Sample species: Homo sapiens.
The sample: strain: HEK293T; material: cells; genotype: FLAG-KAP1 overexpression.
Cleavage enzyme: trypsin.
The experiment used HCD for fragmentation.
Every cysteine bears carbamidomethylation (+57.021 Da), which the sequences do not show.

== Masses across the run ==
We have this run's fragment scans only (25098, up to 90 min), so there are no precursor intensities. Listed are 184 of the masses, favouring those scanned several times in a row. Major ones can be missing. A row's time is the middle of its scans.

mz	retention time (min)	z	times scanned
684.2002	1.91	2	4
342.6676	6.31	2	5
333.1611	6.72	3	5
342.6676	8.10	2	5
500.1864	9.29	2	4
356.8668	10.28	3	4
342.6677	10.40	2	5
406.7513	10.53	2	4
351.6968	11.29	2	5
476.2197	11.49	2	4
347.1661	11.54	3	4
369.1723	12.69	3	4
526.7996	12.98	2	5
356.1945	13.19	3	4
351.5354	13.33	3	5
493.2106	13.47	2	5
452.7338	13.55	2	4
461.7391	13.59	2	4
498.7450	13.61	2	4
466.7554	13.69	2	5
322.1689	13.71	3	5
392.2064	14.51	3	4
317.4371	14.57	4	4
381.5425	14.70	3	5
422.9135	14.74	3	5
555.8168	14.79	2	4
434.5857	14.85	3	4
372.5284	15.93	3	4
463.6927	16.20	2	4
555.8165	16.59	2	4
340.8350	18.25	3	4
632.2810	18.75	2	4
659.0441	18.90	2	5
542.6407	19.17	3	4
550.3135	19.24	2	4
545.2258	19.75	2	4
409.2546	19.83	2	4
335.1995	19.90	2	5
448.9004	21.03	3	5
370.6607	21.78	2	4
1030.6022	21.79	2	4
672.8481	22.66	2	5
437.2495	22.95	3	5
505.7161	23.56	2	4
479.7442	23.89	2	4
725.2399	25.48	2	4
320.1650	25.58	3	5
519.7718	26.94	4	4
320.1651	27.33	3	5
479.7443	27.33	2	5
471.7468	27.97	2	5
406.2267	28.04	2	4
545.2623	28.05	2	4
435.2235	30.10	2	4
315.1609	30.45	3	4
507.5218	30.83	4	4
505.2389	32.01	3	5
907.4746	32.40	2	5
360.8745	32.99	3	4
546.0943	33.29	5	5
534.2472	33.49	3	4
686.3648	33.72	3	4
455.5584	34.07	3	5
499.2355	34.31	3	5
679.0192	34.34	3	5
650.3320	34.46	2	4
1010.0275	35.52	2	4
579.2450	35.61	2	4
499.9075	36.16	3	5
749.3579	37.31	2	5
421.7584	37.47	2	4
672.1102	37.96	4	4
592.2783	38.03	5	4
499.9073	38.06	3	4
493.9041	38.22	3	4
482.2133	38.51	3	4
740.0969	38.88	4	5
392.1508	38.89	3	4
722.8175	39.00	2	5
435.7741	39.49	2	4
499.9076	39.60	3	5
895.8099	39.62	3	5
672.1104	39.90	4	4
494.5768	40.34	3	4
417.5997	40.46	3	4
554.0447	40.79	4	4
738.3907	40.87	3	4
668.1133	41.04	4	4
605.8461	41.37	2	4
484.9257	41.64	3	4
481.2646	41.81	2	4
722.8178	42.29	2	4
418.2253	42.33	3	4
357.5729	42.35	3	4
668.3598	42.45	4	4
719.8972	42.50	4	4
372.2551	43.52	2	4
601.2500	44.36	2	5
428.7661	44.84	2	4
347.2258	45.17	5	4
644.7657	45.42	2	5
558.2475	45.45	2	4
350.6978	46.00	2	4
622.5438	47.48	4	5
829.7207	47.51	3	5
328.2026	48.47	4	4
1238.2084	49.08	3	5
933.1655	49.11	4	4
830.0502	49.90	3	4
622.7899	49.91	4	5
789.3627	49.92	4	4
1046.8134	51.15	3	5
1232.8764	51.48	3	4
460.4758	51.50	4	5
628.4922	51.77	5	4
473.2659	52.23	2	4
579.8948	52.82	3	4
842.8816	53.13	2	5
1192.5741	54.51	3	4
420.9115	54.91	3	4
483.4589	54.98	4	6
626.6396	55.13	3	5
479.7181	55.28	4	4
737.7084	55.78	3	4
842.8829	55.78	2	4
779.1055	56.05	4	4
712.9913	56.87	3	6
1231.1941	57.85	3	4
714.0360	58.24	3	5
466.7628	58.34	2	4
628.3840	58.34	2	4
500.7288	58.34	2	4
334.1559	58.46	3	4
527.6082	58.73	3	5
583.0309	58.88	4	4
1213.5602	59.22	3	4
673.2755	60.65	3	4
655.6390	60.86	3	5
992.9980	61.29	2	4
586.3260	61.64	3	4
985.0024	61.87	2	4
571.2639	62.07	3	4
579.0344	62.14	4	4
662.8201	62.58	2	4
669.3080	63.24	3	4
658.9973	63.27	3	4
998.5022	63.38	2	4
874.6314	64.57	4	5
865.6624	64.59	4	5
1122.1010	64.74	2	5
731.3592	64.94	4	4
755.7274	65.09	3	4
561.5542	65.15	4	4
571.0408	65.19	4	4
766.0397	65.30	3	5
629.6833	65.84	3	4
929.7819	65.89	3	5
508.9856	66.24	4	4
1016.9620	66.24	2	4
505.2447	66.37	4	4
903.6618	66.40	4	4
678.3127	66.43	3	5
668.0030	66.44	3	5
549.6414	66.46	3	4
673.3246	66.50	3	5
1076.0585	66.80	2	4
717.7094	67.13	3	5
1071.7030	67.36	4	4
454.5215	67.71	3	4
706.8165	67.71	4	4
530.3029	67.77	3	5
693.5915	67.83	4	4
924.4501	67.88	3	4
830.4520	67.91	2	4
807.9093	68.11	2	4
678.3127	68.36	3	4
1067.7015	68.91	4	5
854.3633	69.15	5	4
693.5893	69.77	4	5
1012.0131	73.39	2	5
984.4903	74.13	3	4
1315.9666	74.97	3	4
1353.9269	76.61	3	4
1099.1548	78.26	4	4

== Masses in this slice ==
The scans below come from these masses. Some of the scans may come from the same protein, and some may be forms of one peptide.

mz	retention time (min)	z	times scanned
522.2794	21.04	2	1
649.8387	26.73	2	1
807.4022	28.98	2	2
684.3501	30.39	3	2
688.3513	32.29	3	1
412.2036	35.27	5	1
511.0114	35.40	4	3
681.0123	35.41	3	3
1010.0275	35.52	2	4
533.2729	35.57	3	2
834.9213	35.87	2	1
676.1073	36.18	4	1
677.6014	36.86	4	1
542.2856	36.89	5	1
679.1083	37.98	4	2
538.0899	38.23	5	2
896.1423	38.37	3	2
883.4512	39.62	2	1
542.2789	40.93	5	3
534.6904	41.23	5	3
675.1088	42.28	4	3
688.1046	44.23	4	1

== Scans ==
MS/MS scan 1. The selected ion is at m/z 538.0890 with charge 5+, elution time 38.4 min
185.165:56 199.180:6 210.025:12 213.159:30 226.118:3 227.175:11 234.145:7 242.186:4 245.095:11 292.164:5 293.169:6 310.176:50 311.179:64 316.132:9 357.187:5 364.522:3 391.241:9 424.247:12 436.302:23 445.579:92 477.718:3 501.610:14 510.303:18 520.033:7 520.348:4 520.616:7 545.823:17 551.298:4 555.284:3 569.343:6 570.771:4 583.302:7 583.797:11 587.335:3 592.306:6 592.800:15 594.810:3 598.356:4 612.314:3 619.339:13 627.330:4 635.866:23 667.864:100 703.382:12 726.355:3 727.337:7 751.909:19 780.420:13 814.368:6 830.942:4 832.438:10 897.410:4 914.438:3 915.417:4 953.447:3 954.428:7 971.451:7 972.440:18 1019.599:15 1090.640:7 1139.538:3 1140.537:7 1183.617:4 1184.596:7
Assignments: [(185.165, "a2"), (213.159, "b2"), (226.118, "internal GPA"), (234.145, "y2"), (245.095, "internal PM(ox)"), (316.132, "internal APM(ox)"), (357.187, "internal AER"), (445.579, "y13^3"), (501.610, "y15^3"), (510.303, "y10^2"), (520.616, "y16^3"), (545.823, "y11^2"), (555.284, "b11-17^2"), (569.343, "b5"), (583.797, "b12-17^2"), (592.306, "b12^2"), (598.356, "y6"), (619.339, "y12^2"), (635.866, "y13-64^2"), (667.864, "y13^2"), (703.382, "y14^2"), (751.909, "y15^2"), (780.420, "y16^2"), (830.942, "y17^2"), (1019.599, "y10"), (1090.640, "y11"), (1183.617, "b12")]
Sequence: IVAERPGTNSTGPAPM(ox)APPRAPGPLSK isolated at M+1
Confidence: very likely, 85%
Also possible: none of these, long shot, 15%

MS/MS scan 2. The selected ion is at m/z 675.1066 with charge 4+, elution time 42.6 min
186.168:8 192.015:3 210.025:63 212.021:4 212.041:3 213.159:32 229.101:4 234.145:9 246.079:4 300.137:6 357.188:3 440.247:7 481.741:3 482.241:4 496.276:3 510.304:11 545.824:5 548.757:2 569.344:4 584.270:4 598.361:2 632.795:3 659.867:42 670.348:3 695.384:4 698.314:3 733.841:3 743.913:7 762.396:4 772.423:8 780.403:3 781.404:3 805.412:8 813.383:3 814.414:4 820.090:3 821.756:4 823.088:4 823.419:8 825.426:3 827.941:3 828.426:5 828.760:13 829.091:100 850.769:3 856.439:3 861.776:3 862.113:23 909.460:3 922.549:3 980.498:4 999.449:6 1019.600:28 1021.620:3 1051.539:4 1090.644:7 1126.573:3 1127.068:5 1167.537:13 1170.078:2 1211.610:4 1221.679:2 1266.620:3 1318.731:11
Assignments: [(213.159, "b2"), (229.101, "internal PM"), (234.145, "y2"), (300.137, "internal APM"), (357.188, "internal AER"), (440.247, "y13^3"), (496.276, "y15^3"), (510.304, "y10^2"), (545.824, "y11^2"), (569.344, "b5"), (598.361, "y6"), (659.867, "y13^2"), (695.384, "y14^2"), (743.913, "y15^2"), (762.396, "y23^3"), (772.423, "y16^2"), (805.412, "y24^3"), (829.091, "y25^3"), (862.113, "y26^3"), (922.549, "y9"), (1019.600, "y10"), (1090.644, "y11"), (1211.610, "b12"), (1221.679, "y12"), (1318.731, "y13")]
Sequence: IVAERPGTNS(fo)TGPAPMAPPRAPGPLSK
Confidence: long shot, 30%
Also possible: IVAERPGT(fo)NSTGPAPMAPPRAPGPLSK, long shot, 30%; IVAERPGTNST(fo)GPAPMAPPRAPGPLSK, long shot, 25%; none of these, long shot, 15%
The site of the modification is ambiguous.

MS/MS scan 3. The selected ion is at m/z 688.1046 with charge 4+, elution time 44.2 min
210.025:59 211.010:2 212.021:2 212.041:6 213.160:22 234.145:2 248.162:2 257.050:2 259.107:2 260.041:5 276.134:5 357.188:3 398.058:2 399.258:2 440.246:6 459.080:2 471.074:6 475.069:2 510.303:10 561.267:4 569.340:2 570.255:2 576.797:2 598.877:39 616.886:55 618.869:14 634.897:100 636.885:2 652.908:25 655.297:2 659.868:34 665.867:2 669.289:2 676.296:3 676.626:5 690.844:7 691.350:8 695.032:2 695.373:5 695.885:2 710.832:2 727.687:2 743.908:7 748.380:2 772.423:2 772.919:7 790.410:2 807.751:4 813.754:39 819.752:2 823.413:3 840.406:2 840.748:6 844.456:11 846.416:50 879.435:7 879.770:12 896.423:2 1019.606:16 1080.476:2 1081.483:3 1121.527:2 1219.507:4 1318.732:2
Assignments: [(213.160, "b2"), (234.145, "y2"), (357.188, "internal AER"), (440.246, "y13^3"), (510.303, "y10^2"), (569.340, "b5"), (659.868, "y13^2"), (727.687, "y22^3"), (743.908, "y15^2"), (772.423, "y16^2"), (846.416, "y25^3"), (879.435, "y26^3"), (879.770, "y26^3 iso1"), (1019.606, "y10"), (1318.732, "y13")]
Sequence: IVAERPGTNS(ph)TGPAPMAPPRAPGPLSK
Confidence: long shot, 30%
Also possible: IVAERPGT(ph)NSTGPAPMAPPRAPGPLSK, long shot, 25%; IVAERPGTNST(ph)GPAPMAPPRAPGPLSK, long shot, 25%; none of these, long shot, 20%
The site of the modification is ambiguous.

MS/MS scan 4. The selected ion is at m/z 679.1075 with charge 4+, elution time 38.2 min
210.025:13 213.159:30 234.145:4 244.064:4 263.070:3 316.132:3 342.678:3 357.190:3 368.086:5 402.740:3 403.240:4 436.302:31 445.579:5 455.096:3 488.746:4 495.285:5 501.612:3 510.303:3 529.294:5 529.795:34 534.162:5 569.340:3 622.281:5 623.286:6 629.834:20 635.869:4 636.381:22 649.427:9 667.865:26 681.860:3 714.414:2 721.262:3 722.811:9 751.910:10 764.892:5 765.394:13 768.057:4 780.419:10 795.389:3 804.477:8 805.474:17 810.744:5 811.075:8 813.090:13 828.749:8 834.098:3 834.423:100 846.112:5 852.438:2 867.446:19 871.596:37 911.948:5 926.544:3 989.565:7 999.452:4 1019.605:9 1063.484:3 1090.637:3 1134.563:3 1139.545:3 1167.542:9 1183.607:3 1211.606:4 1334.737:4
Assignments: [(213.159, "b2"), (234.145, "y2"), (316.132, "internal APM(ox)"), (357.190, "internal AER"), (445.579, "y13^3"), (501.612, "y15^3"), (510.303, "y10^2"), (569.340, "b5"), (635.869, "y13-64^2"), (667.865, "y13^2"), (751.910, "y15^2"), (780.419, "y16^2"), (810.744, "y24^3"), (811.075, "y24^3 iso1"), (834.423, "y25^3"), (867.446, "y26^3"), (1019.605, "y10"), (1090.637, "y11"), (1183.607, "a12"), (1211.606, "b12"), (1334.737, "y13")]
Sequence: IVAERPGTNS(fo)TGPAPM(ox)APPRAPGPLSK
Confidence: long shot, 15%
Also possible: IVAERPGT(fo)NSTGPAPM(ox)APPRAPGPLSK, long shot, 10%; IVAERPGTNST(fo)GPAPM(ox)APPRAPGPLSK, long shot, 10%; none of these, likely, 65%
The site of the modification is ambiguous.

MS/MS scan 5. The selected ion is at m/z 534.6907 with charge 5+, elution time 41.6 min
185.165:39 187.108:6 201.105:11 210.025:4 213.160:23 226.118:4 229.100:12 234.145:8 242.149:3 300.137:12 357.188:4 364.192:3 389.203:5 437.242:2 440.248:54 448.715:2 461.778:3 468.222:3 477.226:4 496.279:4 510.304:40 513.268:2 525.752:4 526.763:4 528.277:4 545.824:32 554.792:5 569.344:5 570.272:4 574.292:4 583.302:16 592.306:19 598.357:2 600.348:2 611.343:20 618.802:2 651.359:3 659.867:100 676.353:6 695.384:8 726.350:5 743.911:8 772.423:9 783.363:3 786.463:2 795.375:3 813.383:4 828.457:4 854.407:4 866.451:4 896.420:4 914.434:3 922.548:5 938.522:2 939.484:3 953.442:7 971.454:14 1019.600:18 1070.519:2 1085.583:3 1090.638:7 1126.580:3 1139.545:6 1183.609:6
Assignments: [(185.165, "a2"), (201.105, "internal PM-28"), (213.160, "b2"), (226.118, "internal GPA"), (229.100, "internal PM"), (234.145, "y2"), (242.149, "y5-18^2"), (300.137, "internal APM"), (357.188, "internal AER"), (440.248, "y13^3"), (461.778, "y9^2"), (496.279, "y15^3"), (510.304, "y10^2"), (513.268, "b10^2"), (545.824, "y11^2"), (554.792, "b11-18^2"), (569.344, "b5"), (583.302, "b12-18^2"), (592.306, "b12^2"), (598.357, "y6"), (611.343, "y12^2"), (651.359, "y13-17^2"), (659.867, "y13^2"), (676.353, "b14^2"), (695.384, "y14^2"), (743.911, "y15^2"), (772.423, "y16^2"), (922.548, "y9"), (1019.600, "y10"), (1090.638, "y11"), (1126.580, "b11"), (1183.609, "b12")]
Sequence: IVAERPGTNSTGPAPMAPPRAPGPLSK
Confidence: near certain, 99%

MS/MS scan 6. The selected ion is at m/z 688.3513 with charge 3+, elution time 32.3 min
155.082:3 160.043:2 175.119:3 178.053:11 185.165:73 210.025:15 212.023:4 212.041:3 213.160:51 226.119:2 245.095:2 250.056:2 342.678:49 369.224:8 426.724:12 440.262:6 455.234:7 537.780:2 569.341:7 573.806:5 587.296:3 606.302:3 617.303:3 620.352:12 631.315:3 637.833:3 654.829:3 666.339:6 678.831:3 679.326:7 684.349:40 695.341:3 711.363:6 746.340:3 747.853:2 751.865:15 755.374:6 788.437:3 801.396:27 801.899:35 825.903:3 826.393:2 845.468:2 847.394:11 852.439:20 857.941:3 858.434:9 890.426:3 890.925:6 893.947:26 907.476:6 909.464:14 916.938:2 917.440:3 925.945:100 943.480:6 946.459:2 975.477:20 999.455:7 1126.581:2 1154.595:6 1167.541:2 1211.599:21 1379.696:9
Assignments: [(155.082, "internal PG"), (175.119, "y1"), (185.165, "a2"), (213.160, "b2"), (226.119, "internal GPA"), (245.095, "internal PM(ox)"), (342.678, "y6^2"), (369.224, "y3"), (426.724, "y8^2"), (440.262, "y4"), (455.234, "y9^2"), (569.341, "b5"), (587.296, "y5"), (606.302, "b12^2"), (620.352, "y6-64"), (654.829, "b13^2"), (684.349, "y6"), (747.853, "y15^2"), (788.437, "y8-64"), (825.903, "y16^2"), (845.468, "y9-64"), (852.439, "y8"), (890.426, "y17^2"), (890.925, "y17^2 iso1"), (893.947, "y18-64^2"), (909.464, "y9"), (916.938, "y18-18^2"), (917.440, "y18-18^2 iso1"), (925.945, "y18^2"), (943.480, "y19-64^2"), (975.477, "y19^2"), (1211.599, "b12"), (1379.696, "b14")]
Sequence: IVAERPGTNS(fo)TGPAPM(ox)APPR
Confidence: toss-up, 45%
Also possible: IVAERPGTNST(fo)GPAPM(ox)APPR, toss-up, 40%; none of these, long shot, 15%
The site of the modification is ambiguous.

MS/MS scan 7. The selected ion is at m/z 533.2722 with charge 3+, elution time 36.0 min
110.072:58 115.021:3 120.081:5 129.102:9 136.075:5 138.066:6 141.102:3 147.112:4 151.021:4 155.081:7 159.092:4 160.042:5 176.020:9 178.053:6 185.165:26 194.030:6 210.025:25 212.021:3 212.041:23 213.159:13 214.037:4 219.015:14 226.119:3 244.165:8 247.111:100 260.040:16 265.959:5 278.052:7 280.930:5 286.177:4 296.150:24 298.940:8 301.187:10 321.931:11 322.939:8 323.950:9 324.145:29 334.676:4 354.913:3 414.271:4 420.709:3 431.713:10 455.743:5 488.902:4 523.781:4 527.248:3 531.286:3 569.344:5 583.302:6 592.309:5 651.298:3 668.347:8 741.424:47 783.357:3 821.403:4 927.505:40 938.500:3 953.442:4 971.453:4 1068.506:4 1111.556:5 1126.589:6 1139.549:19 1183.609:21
Against scan 5, this peptide measures about 1071.62 Da lighter. Recurring here: that scan's b2, b5, b11, b12 and b12^2.
Assignments: [(185.165, "a2"), (213.159, "b2"), (226.119, "internal GPA"), (247.111, "y2"), (569.344, "b5"), (583.302, "b12-18^2"), (592.309, "b12^2"), (938.500, "b9"), (1126.589, "b11"), (1183.609, "b12")]
Sequence: IVAERPGTNSTGPAPM
Confidence: very likely, 85%
Also possible: none of these, long shot, 15%

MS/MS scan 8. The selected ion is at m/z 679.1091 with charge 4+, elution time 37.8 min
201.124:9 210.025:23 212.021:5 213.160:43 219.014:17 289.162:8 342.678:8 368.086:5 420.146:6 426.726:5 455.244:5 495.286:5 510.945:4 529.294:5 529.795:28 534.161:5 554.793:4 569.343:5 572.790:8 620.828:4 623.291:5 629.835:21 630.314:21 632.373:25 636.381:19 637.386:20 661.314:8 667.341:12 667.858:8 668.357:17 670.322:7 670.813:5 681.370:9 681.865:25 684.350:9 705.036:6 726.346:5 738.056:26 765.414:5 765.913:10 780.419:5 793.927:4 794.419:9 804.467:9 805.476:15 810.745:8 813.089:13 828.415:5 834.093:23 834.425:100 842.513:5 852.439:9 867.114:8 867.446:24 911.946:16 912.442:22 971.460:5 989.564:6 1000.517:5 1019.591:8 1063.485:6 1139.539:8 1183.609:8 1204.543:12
Assignments: [(213.160, "b2"), (455.244, "y4-17"), (510.945, "y15^3"), (529.294, "y5"), (554.793, "b11-18^2"), (569.343, "b5"), (667.341, "b14-18^2"), (681.865, "y13^2"), (765.913, "y15^2"), (794.419, "y16^2"), (810.745, "y24^3"), (834.425, "y25^3"), (867.446, "y26^3"), (1000.517, "b20-17^2"), (1183.609, "b12")]
Sequence: IVAERPGTNSTGPAPM(ox)APPRAPGPLS(fo)K
Confidence: long shot, 20%
Also possible: IVAERPGTNSTGPAPMAPPRAP(ox)GPLS(fo)K, long shot, 10%; none of these, likely, 70%
The site of the modification is ambiguous.

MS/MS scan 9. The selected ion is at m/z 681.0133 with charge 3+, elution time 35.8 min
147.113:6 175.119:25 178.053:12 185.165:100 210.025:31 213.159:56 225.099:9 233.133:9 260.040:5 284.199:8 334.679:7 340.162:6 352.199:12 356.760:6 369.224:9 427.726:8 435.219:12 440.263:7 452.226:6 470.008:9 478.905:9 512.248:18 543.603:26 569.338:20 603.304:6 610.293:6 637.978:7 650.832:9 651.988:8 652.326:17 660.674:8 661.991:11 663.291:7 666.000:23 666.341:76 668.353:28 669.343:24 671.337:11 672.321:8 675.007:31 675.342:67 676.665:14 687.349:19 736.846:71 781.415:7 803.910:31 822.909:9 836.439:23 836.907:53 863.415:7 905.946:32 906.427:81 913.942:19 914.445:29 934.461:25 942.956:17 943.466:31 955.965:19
Assignments: [(175.119, "y1"), (185.165, "a2"), (213.159, "b2"), (284.199, "b3"), (334.679, "y6^2"), (352.199, "y3-17"), (369.224, "y3"), (435.219, "b4"), (440.263, "y4"), (603.304, "b12^2"), (610.293, "y18^3"), (668.353, "y6"), (671.337, "b6-17"), (675.007, "prec-18^3"), (675.342, "prec-17^3"), (687.349, "b14^2"), (803.910, "y16^2"), (836.439, "y8"), (836.907, "b17^2"), (905.946, "y18-18^2"), (906.427, "y18-17^2"), (943.466, "b9-17"), (955.965, "y19-17^2")]
Sequence: IVAERPGTNSTGPAPMAPPR with a sodium ion in place of a proton (+21.982 Da) (unlocalised)
Confidence: toss-up, 40%
Also possible: none of these, toss-up, 60%

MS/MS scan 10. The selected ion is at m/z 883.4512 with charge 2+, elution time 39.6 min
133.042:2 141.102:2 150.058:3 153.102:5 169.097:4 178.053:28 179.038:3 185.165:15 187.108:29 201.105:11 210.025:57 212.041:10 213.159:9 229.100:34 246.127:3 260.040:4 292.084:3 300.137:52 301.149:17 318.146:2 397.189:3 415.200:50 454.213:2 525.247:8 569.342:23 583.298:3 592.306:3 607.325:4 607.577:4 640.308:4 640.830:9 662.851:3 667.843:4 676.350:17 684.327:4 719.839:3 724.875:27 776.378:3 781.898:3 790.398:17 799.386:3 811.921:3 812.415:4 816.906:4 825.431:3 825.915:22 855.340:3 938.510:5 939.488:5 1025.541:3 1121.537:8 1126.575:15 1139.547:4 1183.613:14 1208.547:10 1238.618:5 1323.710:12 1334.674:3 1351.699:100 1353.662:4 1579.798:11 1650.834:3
Relative to scan 7, the neutral mass is about 168.09 Da heavier. Recurring here: that scan's b2, b5, b9, b11, b12 and b12^2. Moved by the same mass: scan 7's y2 to 415.200 (y4 here).
Assignments: [(169.097, "y2-18"), (185.165, "a2"), (187.108, "y2"), (201.105, "internal PM-28"), (213.159, "b2"), (229.100, "internal PM"), (300.137, "y3-18"), (318.146, "y3"), (397.189, "y4-18"), (415.200, "y4"), (569.342, "b5"), (583.298, "y6"), (592.306, "b12^2"), (640.308, "y7"), (640.830, "b13^2"), (667.843, "b14-17^2"), (676.350, "b14^2"), (724.875, "b15^2"), (781.898, "b16-17^2"), (790.398, "b16^2"), (816.906, "b17-18^2"), (825.915, "b17^2"), (938.510, "b9"), (1025.541, "b10"), (1126.575, "b11"), (1183.613, "b12"), (1323.710, "a14"), (1334.674, "b14-17"), (1351.699, "b14"), (1353.662, "y14"), (1579.798, "b16"), (1650.834, "b17")]
Sequence: IVAERPGTNSTGPAPMAP
Confidence: near certain, 99%

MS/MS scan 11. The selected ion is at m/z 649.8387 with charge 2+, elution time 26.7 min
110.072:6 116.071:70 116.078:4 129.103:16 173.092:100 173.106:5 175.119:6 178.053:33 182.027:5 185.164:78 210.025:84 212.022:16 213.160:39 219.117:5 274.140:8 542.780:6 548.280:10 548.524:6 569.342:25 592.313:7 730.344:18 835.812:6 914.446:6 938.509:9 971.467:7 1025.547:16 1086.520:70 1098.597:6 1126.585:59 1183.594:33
Against scan 7, the neutral mass is about 299.13 Da lighter. Recurring here: scan 7's b2, b5, b9, b11, b12 and b12^2.
Assignments: [(116.071, "y1"), (173.092, "y2"), (185.164, "a2"), (213.160, "b2"), (274.140, "y3"), (569.342, "b5"), (592.313, "b12^2"), (730.344, "y8"), (938.509, "b9"), (1025.547, "b10"), (1086.520, "y11"), (1098.597, "a11"), (1126.585, "b11"), (1183.594, "b12")]
Sequence: IVAERPGTNSTGP
Confidence: near certain, 99%

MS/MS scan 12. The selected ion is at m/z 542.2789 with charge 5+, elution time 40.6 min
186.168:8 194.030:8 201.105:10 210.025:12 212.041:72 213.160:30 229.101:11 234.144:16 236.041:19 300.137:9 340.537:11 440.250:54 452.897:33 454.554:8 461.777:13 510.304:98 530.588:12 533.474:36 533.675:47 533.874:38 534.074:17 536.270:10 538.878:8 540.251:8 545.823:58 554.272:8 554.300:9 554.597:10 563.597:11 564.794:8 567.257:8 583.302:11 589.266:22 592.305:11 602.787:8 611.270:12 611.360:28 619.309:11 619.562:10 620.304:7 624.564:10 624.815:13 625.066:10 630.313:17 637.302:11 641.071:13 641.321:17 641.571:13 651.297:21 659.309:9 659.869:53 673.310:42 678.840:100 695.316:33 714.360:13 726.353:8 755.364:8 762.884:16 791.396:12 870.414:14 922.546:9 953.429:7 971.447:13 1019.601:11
Assignments: no assignments
Sequence: unknown

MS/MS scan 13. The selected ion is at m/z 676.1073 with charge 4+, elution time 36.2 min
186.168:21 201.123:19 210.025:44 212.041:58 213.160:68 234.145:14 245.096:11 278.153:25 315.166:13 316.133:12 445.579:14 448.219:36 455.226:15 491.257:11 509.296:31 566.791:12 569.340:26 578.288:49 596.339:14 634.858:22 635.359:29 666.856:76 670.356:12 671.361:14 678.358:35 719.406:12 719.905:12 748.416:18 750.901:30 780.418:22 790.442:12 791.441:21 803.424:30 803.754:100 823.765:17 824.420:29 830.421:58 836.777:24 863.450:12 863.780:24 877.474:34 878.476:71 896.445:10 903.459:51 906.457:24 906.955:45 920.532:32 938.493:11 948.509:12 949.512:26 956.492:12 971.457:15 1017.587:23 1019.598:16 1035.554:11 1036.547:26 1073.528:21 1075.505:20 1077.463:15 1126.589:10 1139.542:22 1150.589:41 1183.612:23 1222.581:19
Assignments: [(213.160, "b2"), (234.145, "y2"), (569.340, "b5"), (666.856, "y13-18^2"), (678.358, "b20^3"), (750.901, "y15-18^2"), (830.421, "y25^3"), (863.450, "y26^3"), (863.780, "y26^3 iso1"), (938.493, "b9"), (1019.598, "y10"), (1126.589, "b11"), (1183.612, "b12")]
Sequence: IVAERPGTNSTGPAPM(diox)APPRAPGPLSK
Confidence: toss-up, 40%
Also possible: none of these, toss-up, 60%

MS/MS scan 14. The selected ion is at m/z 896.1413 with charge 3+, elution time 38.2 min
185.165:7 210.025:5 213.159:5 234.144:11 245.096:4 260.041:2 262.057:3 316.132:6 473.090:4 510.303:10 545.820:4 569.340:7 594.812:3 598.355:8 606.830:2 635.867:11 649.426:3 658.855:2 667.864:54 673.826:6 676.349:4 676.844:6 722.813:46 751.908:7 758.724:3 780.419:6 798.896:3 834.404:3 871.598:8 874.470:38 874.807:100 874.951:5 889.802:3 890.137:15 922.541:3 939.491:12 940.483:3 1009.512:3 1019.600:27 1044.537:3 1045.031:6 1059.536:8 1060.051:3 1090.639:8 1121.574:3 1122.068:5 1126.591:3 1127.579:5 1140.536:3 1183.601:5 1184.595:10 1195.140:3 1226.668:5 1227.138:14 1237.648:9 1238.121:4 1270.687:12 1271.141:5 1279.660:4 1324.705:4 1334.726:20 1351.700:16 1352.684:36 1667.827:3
Against scan 5, this peptide measures about 16.98 Da heavier. Recurring here: scan 5's b5, y2, y6, y9, y10, y10^2, y11 and y11^2.
Assignments: [(185.165, "a2"), (213.159, "b2"), (234.144, "y2"), (245.096, "internal PM(ox)"), (316.132, "internal APM(ox)"), (510.303, "y10^2"), (545.820, "y11^2"), (569.340, "b5"), (598.355, "y6"), (635.867, "y13-64^2"), (658.855, "y13-18^2"), (667.864, "y13^2"), (676.844, "b14^2"), (751.908, "y15^2"), (780.419, "y16^2"), (798.896, "b16^2"), (834.404, "b17^2"), (874.470, "y18^2"), (874.807, "prec-64^3"), (890.137, "prec-18^3"), (922.541, "y9"), (939.491, "b9"), (1009.512, "b20^2"), (1019.600, "y10"), (1045.031, "b21^2"), (1059.536, "y22^2"), (1090.639, "y11"), (1122.068, "b23^2"), (1127.579, "b11"), (1184.595, "b12"), (1227.138, "b25^2"), (1334.726, "y13"), (1352.684, "b14"), (1667.827, "b17")]
Sequence: IVAERPGTN(deam)STGPAPM(ox)APPRAPGPLSK
Confidence: very likely, 90%
Also possible: IVAERPGTN(deam)STGPAP(ox)MAPPRAPGPLSK, long shot, 5%
The site of the modification is ambiguous.

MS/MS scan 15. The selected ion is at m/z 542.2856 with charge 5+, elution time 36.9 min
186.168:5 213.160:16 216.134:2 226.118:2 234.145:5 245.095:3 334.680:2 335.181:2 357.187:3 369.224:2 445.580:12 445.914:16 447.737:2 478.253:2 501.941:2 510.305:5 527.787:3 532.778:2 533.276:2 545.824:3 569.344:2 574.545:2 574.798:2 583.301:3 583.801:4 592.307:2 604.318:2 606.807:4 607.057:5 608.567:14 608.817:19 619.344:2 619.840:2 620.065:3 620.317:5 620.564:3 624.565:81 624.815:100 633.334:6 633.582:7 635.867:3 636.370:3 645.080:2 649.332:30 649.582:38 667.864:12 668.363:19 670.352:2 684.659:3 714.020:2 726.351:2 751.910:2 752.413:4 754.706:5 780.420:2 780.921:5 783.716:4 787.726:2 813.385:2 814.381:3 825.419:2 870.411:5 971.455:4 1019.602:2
Assignments: [(213.160, "b2"), (216.134, "y2-18"), (234.145, "y2"), (445.580, "y13^3"), (445.914, "y13^3 iso1"), (510.305, "y10^2"), (545.824, "y11^2"), (574.798, "b11^2"), (583.301, "y18^3"), (619.344, "y12^2"), (619.840, "y12^2 iso1"), (635.867, "y13-64^2"), (636.370, "y13-64^2 iso1"), (667.864, "y13^2"), (668.363, "y13^2 iso1"), (670.352, "b6-18"), (751.910, "y15^2"), (780.420, "y16^2"), (780.921, "y16^2 iso1"), (787.726, "b24^3"), (825.419, "b25^3"), (1019.602, "y10")]
Sequence: IVAERPGTNSTGPAPM(ox)APPRAPGPLSK + a sodium ion in place of a proton (+21.982 Da) (site open)
Confidence: toss-up, 40%
Also possible: none of these, toss-up, 60%

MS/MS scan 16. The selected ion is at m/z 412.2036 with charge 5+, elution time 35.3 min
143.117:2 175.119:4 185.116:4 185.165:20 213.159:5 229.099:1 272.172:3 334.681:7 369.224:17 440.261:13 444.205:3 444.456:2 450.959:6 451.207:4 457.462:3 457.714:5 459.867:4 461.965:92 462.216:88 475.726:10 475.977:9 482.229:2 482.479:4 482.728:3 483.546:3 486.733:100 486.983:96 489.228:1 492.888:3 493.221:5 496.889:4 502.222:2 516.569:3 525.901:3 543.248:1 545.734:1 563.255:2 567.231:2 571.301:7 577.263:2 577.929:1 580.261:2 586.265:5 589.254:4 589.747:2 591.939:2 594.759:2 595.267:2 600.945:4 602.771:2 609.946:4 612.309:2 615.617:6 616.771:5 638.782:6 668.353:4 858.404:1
Assignments: [(175.119, "y1"), (185.116, "y3^2"), (185.165, "a2"), (213.159, "b2"), (272.172, "y2"), (334.681, "y6^2"), (369.224, "y3"), (440.261, "y4"), (571.301, "y5"), (591.939, "y17^3"), (602.771, "b12-17^2"), (615.617, "y18^3"), (668.353, "y6")]
Sequence: IVAERPGTNSTGPAPMAPPR + a calcium ion in place of two protons (+37.947 Da) (site open)
Confidence: toss-up, 40%
Also possible: none of these, toss-up, 60%

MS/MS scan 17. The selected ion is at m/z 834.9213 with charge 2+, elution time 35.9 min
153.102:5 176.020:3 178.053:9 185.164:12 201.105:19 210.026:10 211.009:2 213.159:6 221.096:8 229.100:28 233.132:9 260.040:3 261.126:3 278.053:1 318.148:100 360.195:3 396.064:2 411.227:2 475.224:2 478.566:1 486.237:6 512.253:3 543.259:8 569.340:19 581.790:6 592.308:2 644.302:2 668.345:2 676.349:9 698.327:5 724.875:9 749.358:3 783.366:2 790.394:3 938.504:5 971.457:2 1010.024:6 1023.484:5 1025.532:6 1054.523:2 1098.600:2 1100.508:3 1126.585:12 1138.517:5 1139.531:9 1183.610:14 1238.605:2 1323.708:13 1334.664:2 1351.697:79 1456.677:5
Against scan 7, the neutral mass is about 71.03 Da heavier. Recurring here: that scan's b2, b5, b9, b11, b12 and b12^2. Moved by the same mass: scan 7's y2 to 318.148 (y3 here).
Assignments: [(185.164, "a2"), (201.105, "internal PM-28"), (213.159, "b2"), (221.096, "y2"), (229.100, "internal PM"), (318.148, "y3"), (486.237, "y5"), (543.259, "y6"), (569.340, "b5"), (592.308, "b12^2"), (644.302, "y7"), (676.349, "b14^2"), (724.875, "b15^2"), (790.394, "b16^2"), (938.504, "b9"), (1025.532, "b10"), (1100.508, "y12"), (1126.585, "b11"), (1183.610, "b12"), (1238.605, "y13-18"), (1334.664, "b14-17"), (1351.697, "b14"), (1456.677, "y15")]
Sequence: IVAERPGTNSTGPAPMA
Confidence: near certain, 99%

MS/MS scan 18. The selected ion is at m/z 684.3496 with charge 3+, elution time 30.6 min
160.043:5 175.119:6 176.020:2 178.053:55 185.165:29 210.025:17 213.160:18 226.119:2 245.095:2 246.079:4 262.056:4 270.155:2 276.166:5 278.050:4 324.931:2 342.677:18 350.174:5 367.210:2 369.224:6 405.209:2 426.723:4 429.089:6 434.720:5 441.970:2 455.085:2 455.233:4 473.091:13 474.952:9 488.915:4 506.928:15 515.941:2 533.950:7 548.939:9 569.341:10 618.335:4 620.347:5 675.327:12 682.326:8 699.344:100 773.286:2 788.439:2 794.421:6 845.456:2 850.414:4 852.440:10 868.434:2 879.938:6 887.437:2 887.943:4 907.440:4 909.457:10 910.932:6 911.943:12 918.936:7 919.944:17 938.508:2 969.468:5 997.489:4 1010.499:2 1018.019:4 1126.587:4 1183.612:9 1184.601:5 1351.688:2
Assignments: no assignments
Sequence: none found

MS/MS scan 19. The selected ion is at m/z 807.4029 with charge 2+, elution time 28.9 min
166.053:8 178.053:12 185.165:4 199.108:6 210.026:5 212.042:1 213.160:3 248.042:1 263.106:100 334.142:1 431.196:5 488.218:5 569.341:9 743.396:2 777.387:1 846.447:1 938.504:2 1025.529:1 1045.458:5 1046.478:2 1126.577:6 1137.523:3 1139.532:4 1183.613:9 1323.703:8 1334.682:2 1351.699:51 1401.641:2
Against scan 7, this peptide measures about 16.00 Da heavier. Shared peaks include that scan's b2, b5, b9, b11 and b12. Shifted by that mass: scan 7's y2 to 263.106.
Assignments: [(166.053, "y1"), (185.165, "a2"), (199.108, "y2-64"), (213.160, "b2"), (263.106, "y2"), (334.142, "y3"), (431.196, "y4"), (488.218, "y5"), (569.341, "b5"), (938.504, "b9"), (1025.529, "b10"), (1045.458, "y11"), (1126.577, "b11"), (1183.613, "b12"), (1323.703, "a14"), (1334.682, "b14-17"), (1351.699, "b14"), (1401.641, "y14")]
Sequence: IVAERPGTNSTGPAPM(ox)
Confidence: near certain, 99%

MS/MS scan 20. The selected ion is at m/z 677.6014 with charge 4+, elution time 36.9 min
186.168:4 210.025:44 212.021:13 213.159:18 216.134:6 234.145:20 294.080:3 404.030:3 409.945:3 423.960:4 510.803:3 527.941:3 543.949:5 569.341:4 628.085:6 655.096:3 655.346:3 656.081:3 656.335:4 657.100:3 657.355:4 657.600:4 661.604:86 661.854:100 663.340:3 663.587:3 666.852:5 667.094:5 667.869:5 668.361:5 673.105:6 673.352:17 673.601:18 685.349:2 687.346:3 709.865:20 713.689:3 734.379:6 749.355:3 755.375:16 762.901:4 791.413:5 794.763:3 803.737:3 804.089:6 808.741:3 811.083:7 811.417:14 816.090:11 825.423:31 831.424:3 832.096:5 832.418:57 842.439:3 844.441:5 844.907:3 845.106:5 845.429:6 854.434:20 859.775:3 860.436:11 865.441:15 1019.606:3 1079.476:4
Assignments: no assignments
Sequence: no reliable match

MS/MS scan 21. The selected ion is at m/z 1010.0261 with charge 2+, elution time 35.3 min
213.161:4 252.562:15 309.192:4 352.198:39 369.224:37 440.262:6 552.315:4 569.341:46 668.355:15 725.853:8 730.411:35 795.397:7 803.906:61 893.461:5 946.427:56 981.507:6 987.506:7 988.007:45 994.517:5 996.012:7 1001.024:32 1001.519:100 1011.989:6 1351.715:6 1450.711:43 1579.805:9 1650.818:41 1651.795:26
Against scan 10, the neutral mass is about 253.15 Da heavier. Recurring here: that scan's b2, b5, b14, b16 and b17. Shifted by that mass: that scan's y2 to 440.262 (y4 here), y4 to 668.355 (y6 here), y7 to 893.461 (y9 here).
Assignments: [(213.161, "b2"), (352.198, "y3-17"), (369.224, "y3"), (440.262, "y4"), (552.315, "b5-17"), (569.341, "b5"), (668.355, "y6"), (725.853, "y15^2"), (795.397, "y16-17^2"), (803.906, "y16^2"), (893.461, "y9"), (994.517, "y10"), (1001.024, "prec-18^2"), (1001.519, "prec-17^2"), (1351.715, "b14"), (1450.711, "y15"), (1579.805, "b16"), (1650.818, "b17")]
Sequence: IVAERPGTNSTGPAPMAPPR
Confidence: very likely, 90%

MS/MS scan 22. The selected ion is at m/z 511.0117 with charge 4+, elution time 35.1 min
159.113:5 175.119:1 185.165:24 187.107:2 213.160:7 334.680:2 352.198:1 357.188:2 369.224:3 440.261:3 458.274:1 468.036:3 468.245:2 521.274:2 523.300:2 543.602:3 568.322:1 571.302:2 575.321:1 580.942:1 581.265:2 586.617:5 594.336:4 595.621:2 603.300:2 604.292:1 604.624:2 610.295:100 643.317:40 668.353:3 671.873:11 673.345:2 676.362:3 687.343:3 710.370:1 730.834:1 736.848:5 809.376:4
Assignments: no assignments
Sequence: no reliable match

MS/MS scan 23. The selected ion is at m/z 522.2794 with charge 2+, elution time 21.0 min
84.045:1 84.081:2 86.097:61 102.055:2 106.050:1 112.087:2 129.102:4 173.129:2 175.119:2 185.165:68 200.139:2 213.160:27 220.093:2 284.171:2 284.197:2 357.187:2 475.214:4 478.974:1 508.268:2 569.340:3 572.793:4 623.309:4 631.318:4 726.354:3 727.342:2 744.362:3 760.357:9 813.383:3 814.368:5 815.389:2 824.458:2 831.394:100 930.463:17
Compared with scan 11, this peptide measures about 255.12 Da lighter. The peaks in common include that scan's b2 and b5. Moved by the same mass: that scan's y8 to 475.214 (y5 here), y11 to 831.394 (y8 here).
Assignments: [(84.045, "imm E-18"), (86.097, "imm L/I"), (102.055, "imm E"), (106.050, "y1"), (112.087, "imm R-17"), (185.165, "a2"), (213.160, "b2"), (220.093, "y2"), (284.197, "b3"), (357.187, "internal AER"), (475.214, "y5"), (569.340, "b5"), (631.318, "y6"), (760.357, "y7"), (813.383, "y8-18"), (814.368, "y8-17"), (824.458, "b8"), (831.394, "y8"), (930.463, "y9")]
Sequence: IVAERPGTNS
Confidence: near certain, 99%

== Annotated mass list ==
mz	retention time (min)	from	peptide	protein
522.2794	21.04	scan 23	IVAERPGTNS	TRIM28
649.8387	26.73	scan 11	IVAERPGTNSTGP	TRIM28
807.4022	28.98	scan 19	IVAERPGTNSTGPAPM(ox)	TRIM28
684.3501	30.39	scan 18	unknown	-
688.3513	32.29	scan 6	IVAERPGTNS(fo)TGPAPM(ox)APPR (site uncertain)	TRIM28
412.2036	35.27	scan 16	IVAERPGTNSTGPAPMAPPR + a calcium ion in place of two protons (+37.947 Da) (site open) (only a guess)	TRIM28, if the peptide is right
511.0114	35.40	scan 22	unknown	-
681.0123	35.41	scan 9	IVAERPGTNSTGPAPMAPPR, carrying a sodium ion in place of a proton (+21.982 Da) at an undetermined site (only a guess)	TRIM28, if the peptide is right
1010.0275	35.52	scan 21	IVAERPGTNSTGPAPMAPPR	TRIM28
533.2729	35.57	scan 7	IVAERPGTNSTGPAPM	TRIM28
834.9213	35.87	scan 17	IVAERPGTNSTGPAPMA	TRIM28
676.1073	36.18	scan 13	IVAERPGTNSTGPAPM(diox)APPRAPGPLSK (only a guess)	TRIM28, if the peptide is right
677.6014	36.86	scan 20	unknown	-
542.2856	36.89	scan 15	IVAERPGTNSTGPAPM(ox)APPRAPGPLSK with a sodium ion in place of a proton (+21.982 Da) (unlocalised) (only a guess)	TRIM28, if the peptide is right
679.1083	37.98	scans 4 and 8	IVAERPGTNSTGPAPM(ox)APPRAPGPLS(fo)K (only a guess)	TRIM28, if the peptide is right
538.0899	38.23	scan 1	IVAERPGTNSTGPAPM(ox)APPRAPGPLSK isolated at M+1	TRIM28
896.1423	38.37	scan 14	IVAERPGTN(deam)STGPAPM(ox)APPRAPGPLSK (site uncertain)	TRIM28
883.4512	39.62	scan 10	IVAERPGTNSTGPAPMAP	TRIM28
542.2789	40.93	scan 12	unknown	-
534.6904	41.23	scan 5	IVAERPGTNSTGPAPMAPPRAPGPLSK	TRIM28
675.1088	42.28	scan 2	IVAERPGTNS(fo)TGPAPMAPPRAPGPLSK (site uncertain)	TRIM28
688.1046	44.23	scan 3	IVAERPGTNS(ph)TGPAPMAPPRAPGPLSK (only a guess)	TRIM28, if the peptide is right

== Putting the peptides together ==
- Scans 1, 2, 5, 6, 7, 10, 11, 14, 17, 19, 21 and 23: 7 peptides of Transcription intermediary factor 1-beta (TRIM28, Q13263). These scans cover residues 408-434 of its 835 residues. Scans 3, 4, 8, 9, 13, 15 and 16 may belong here too.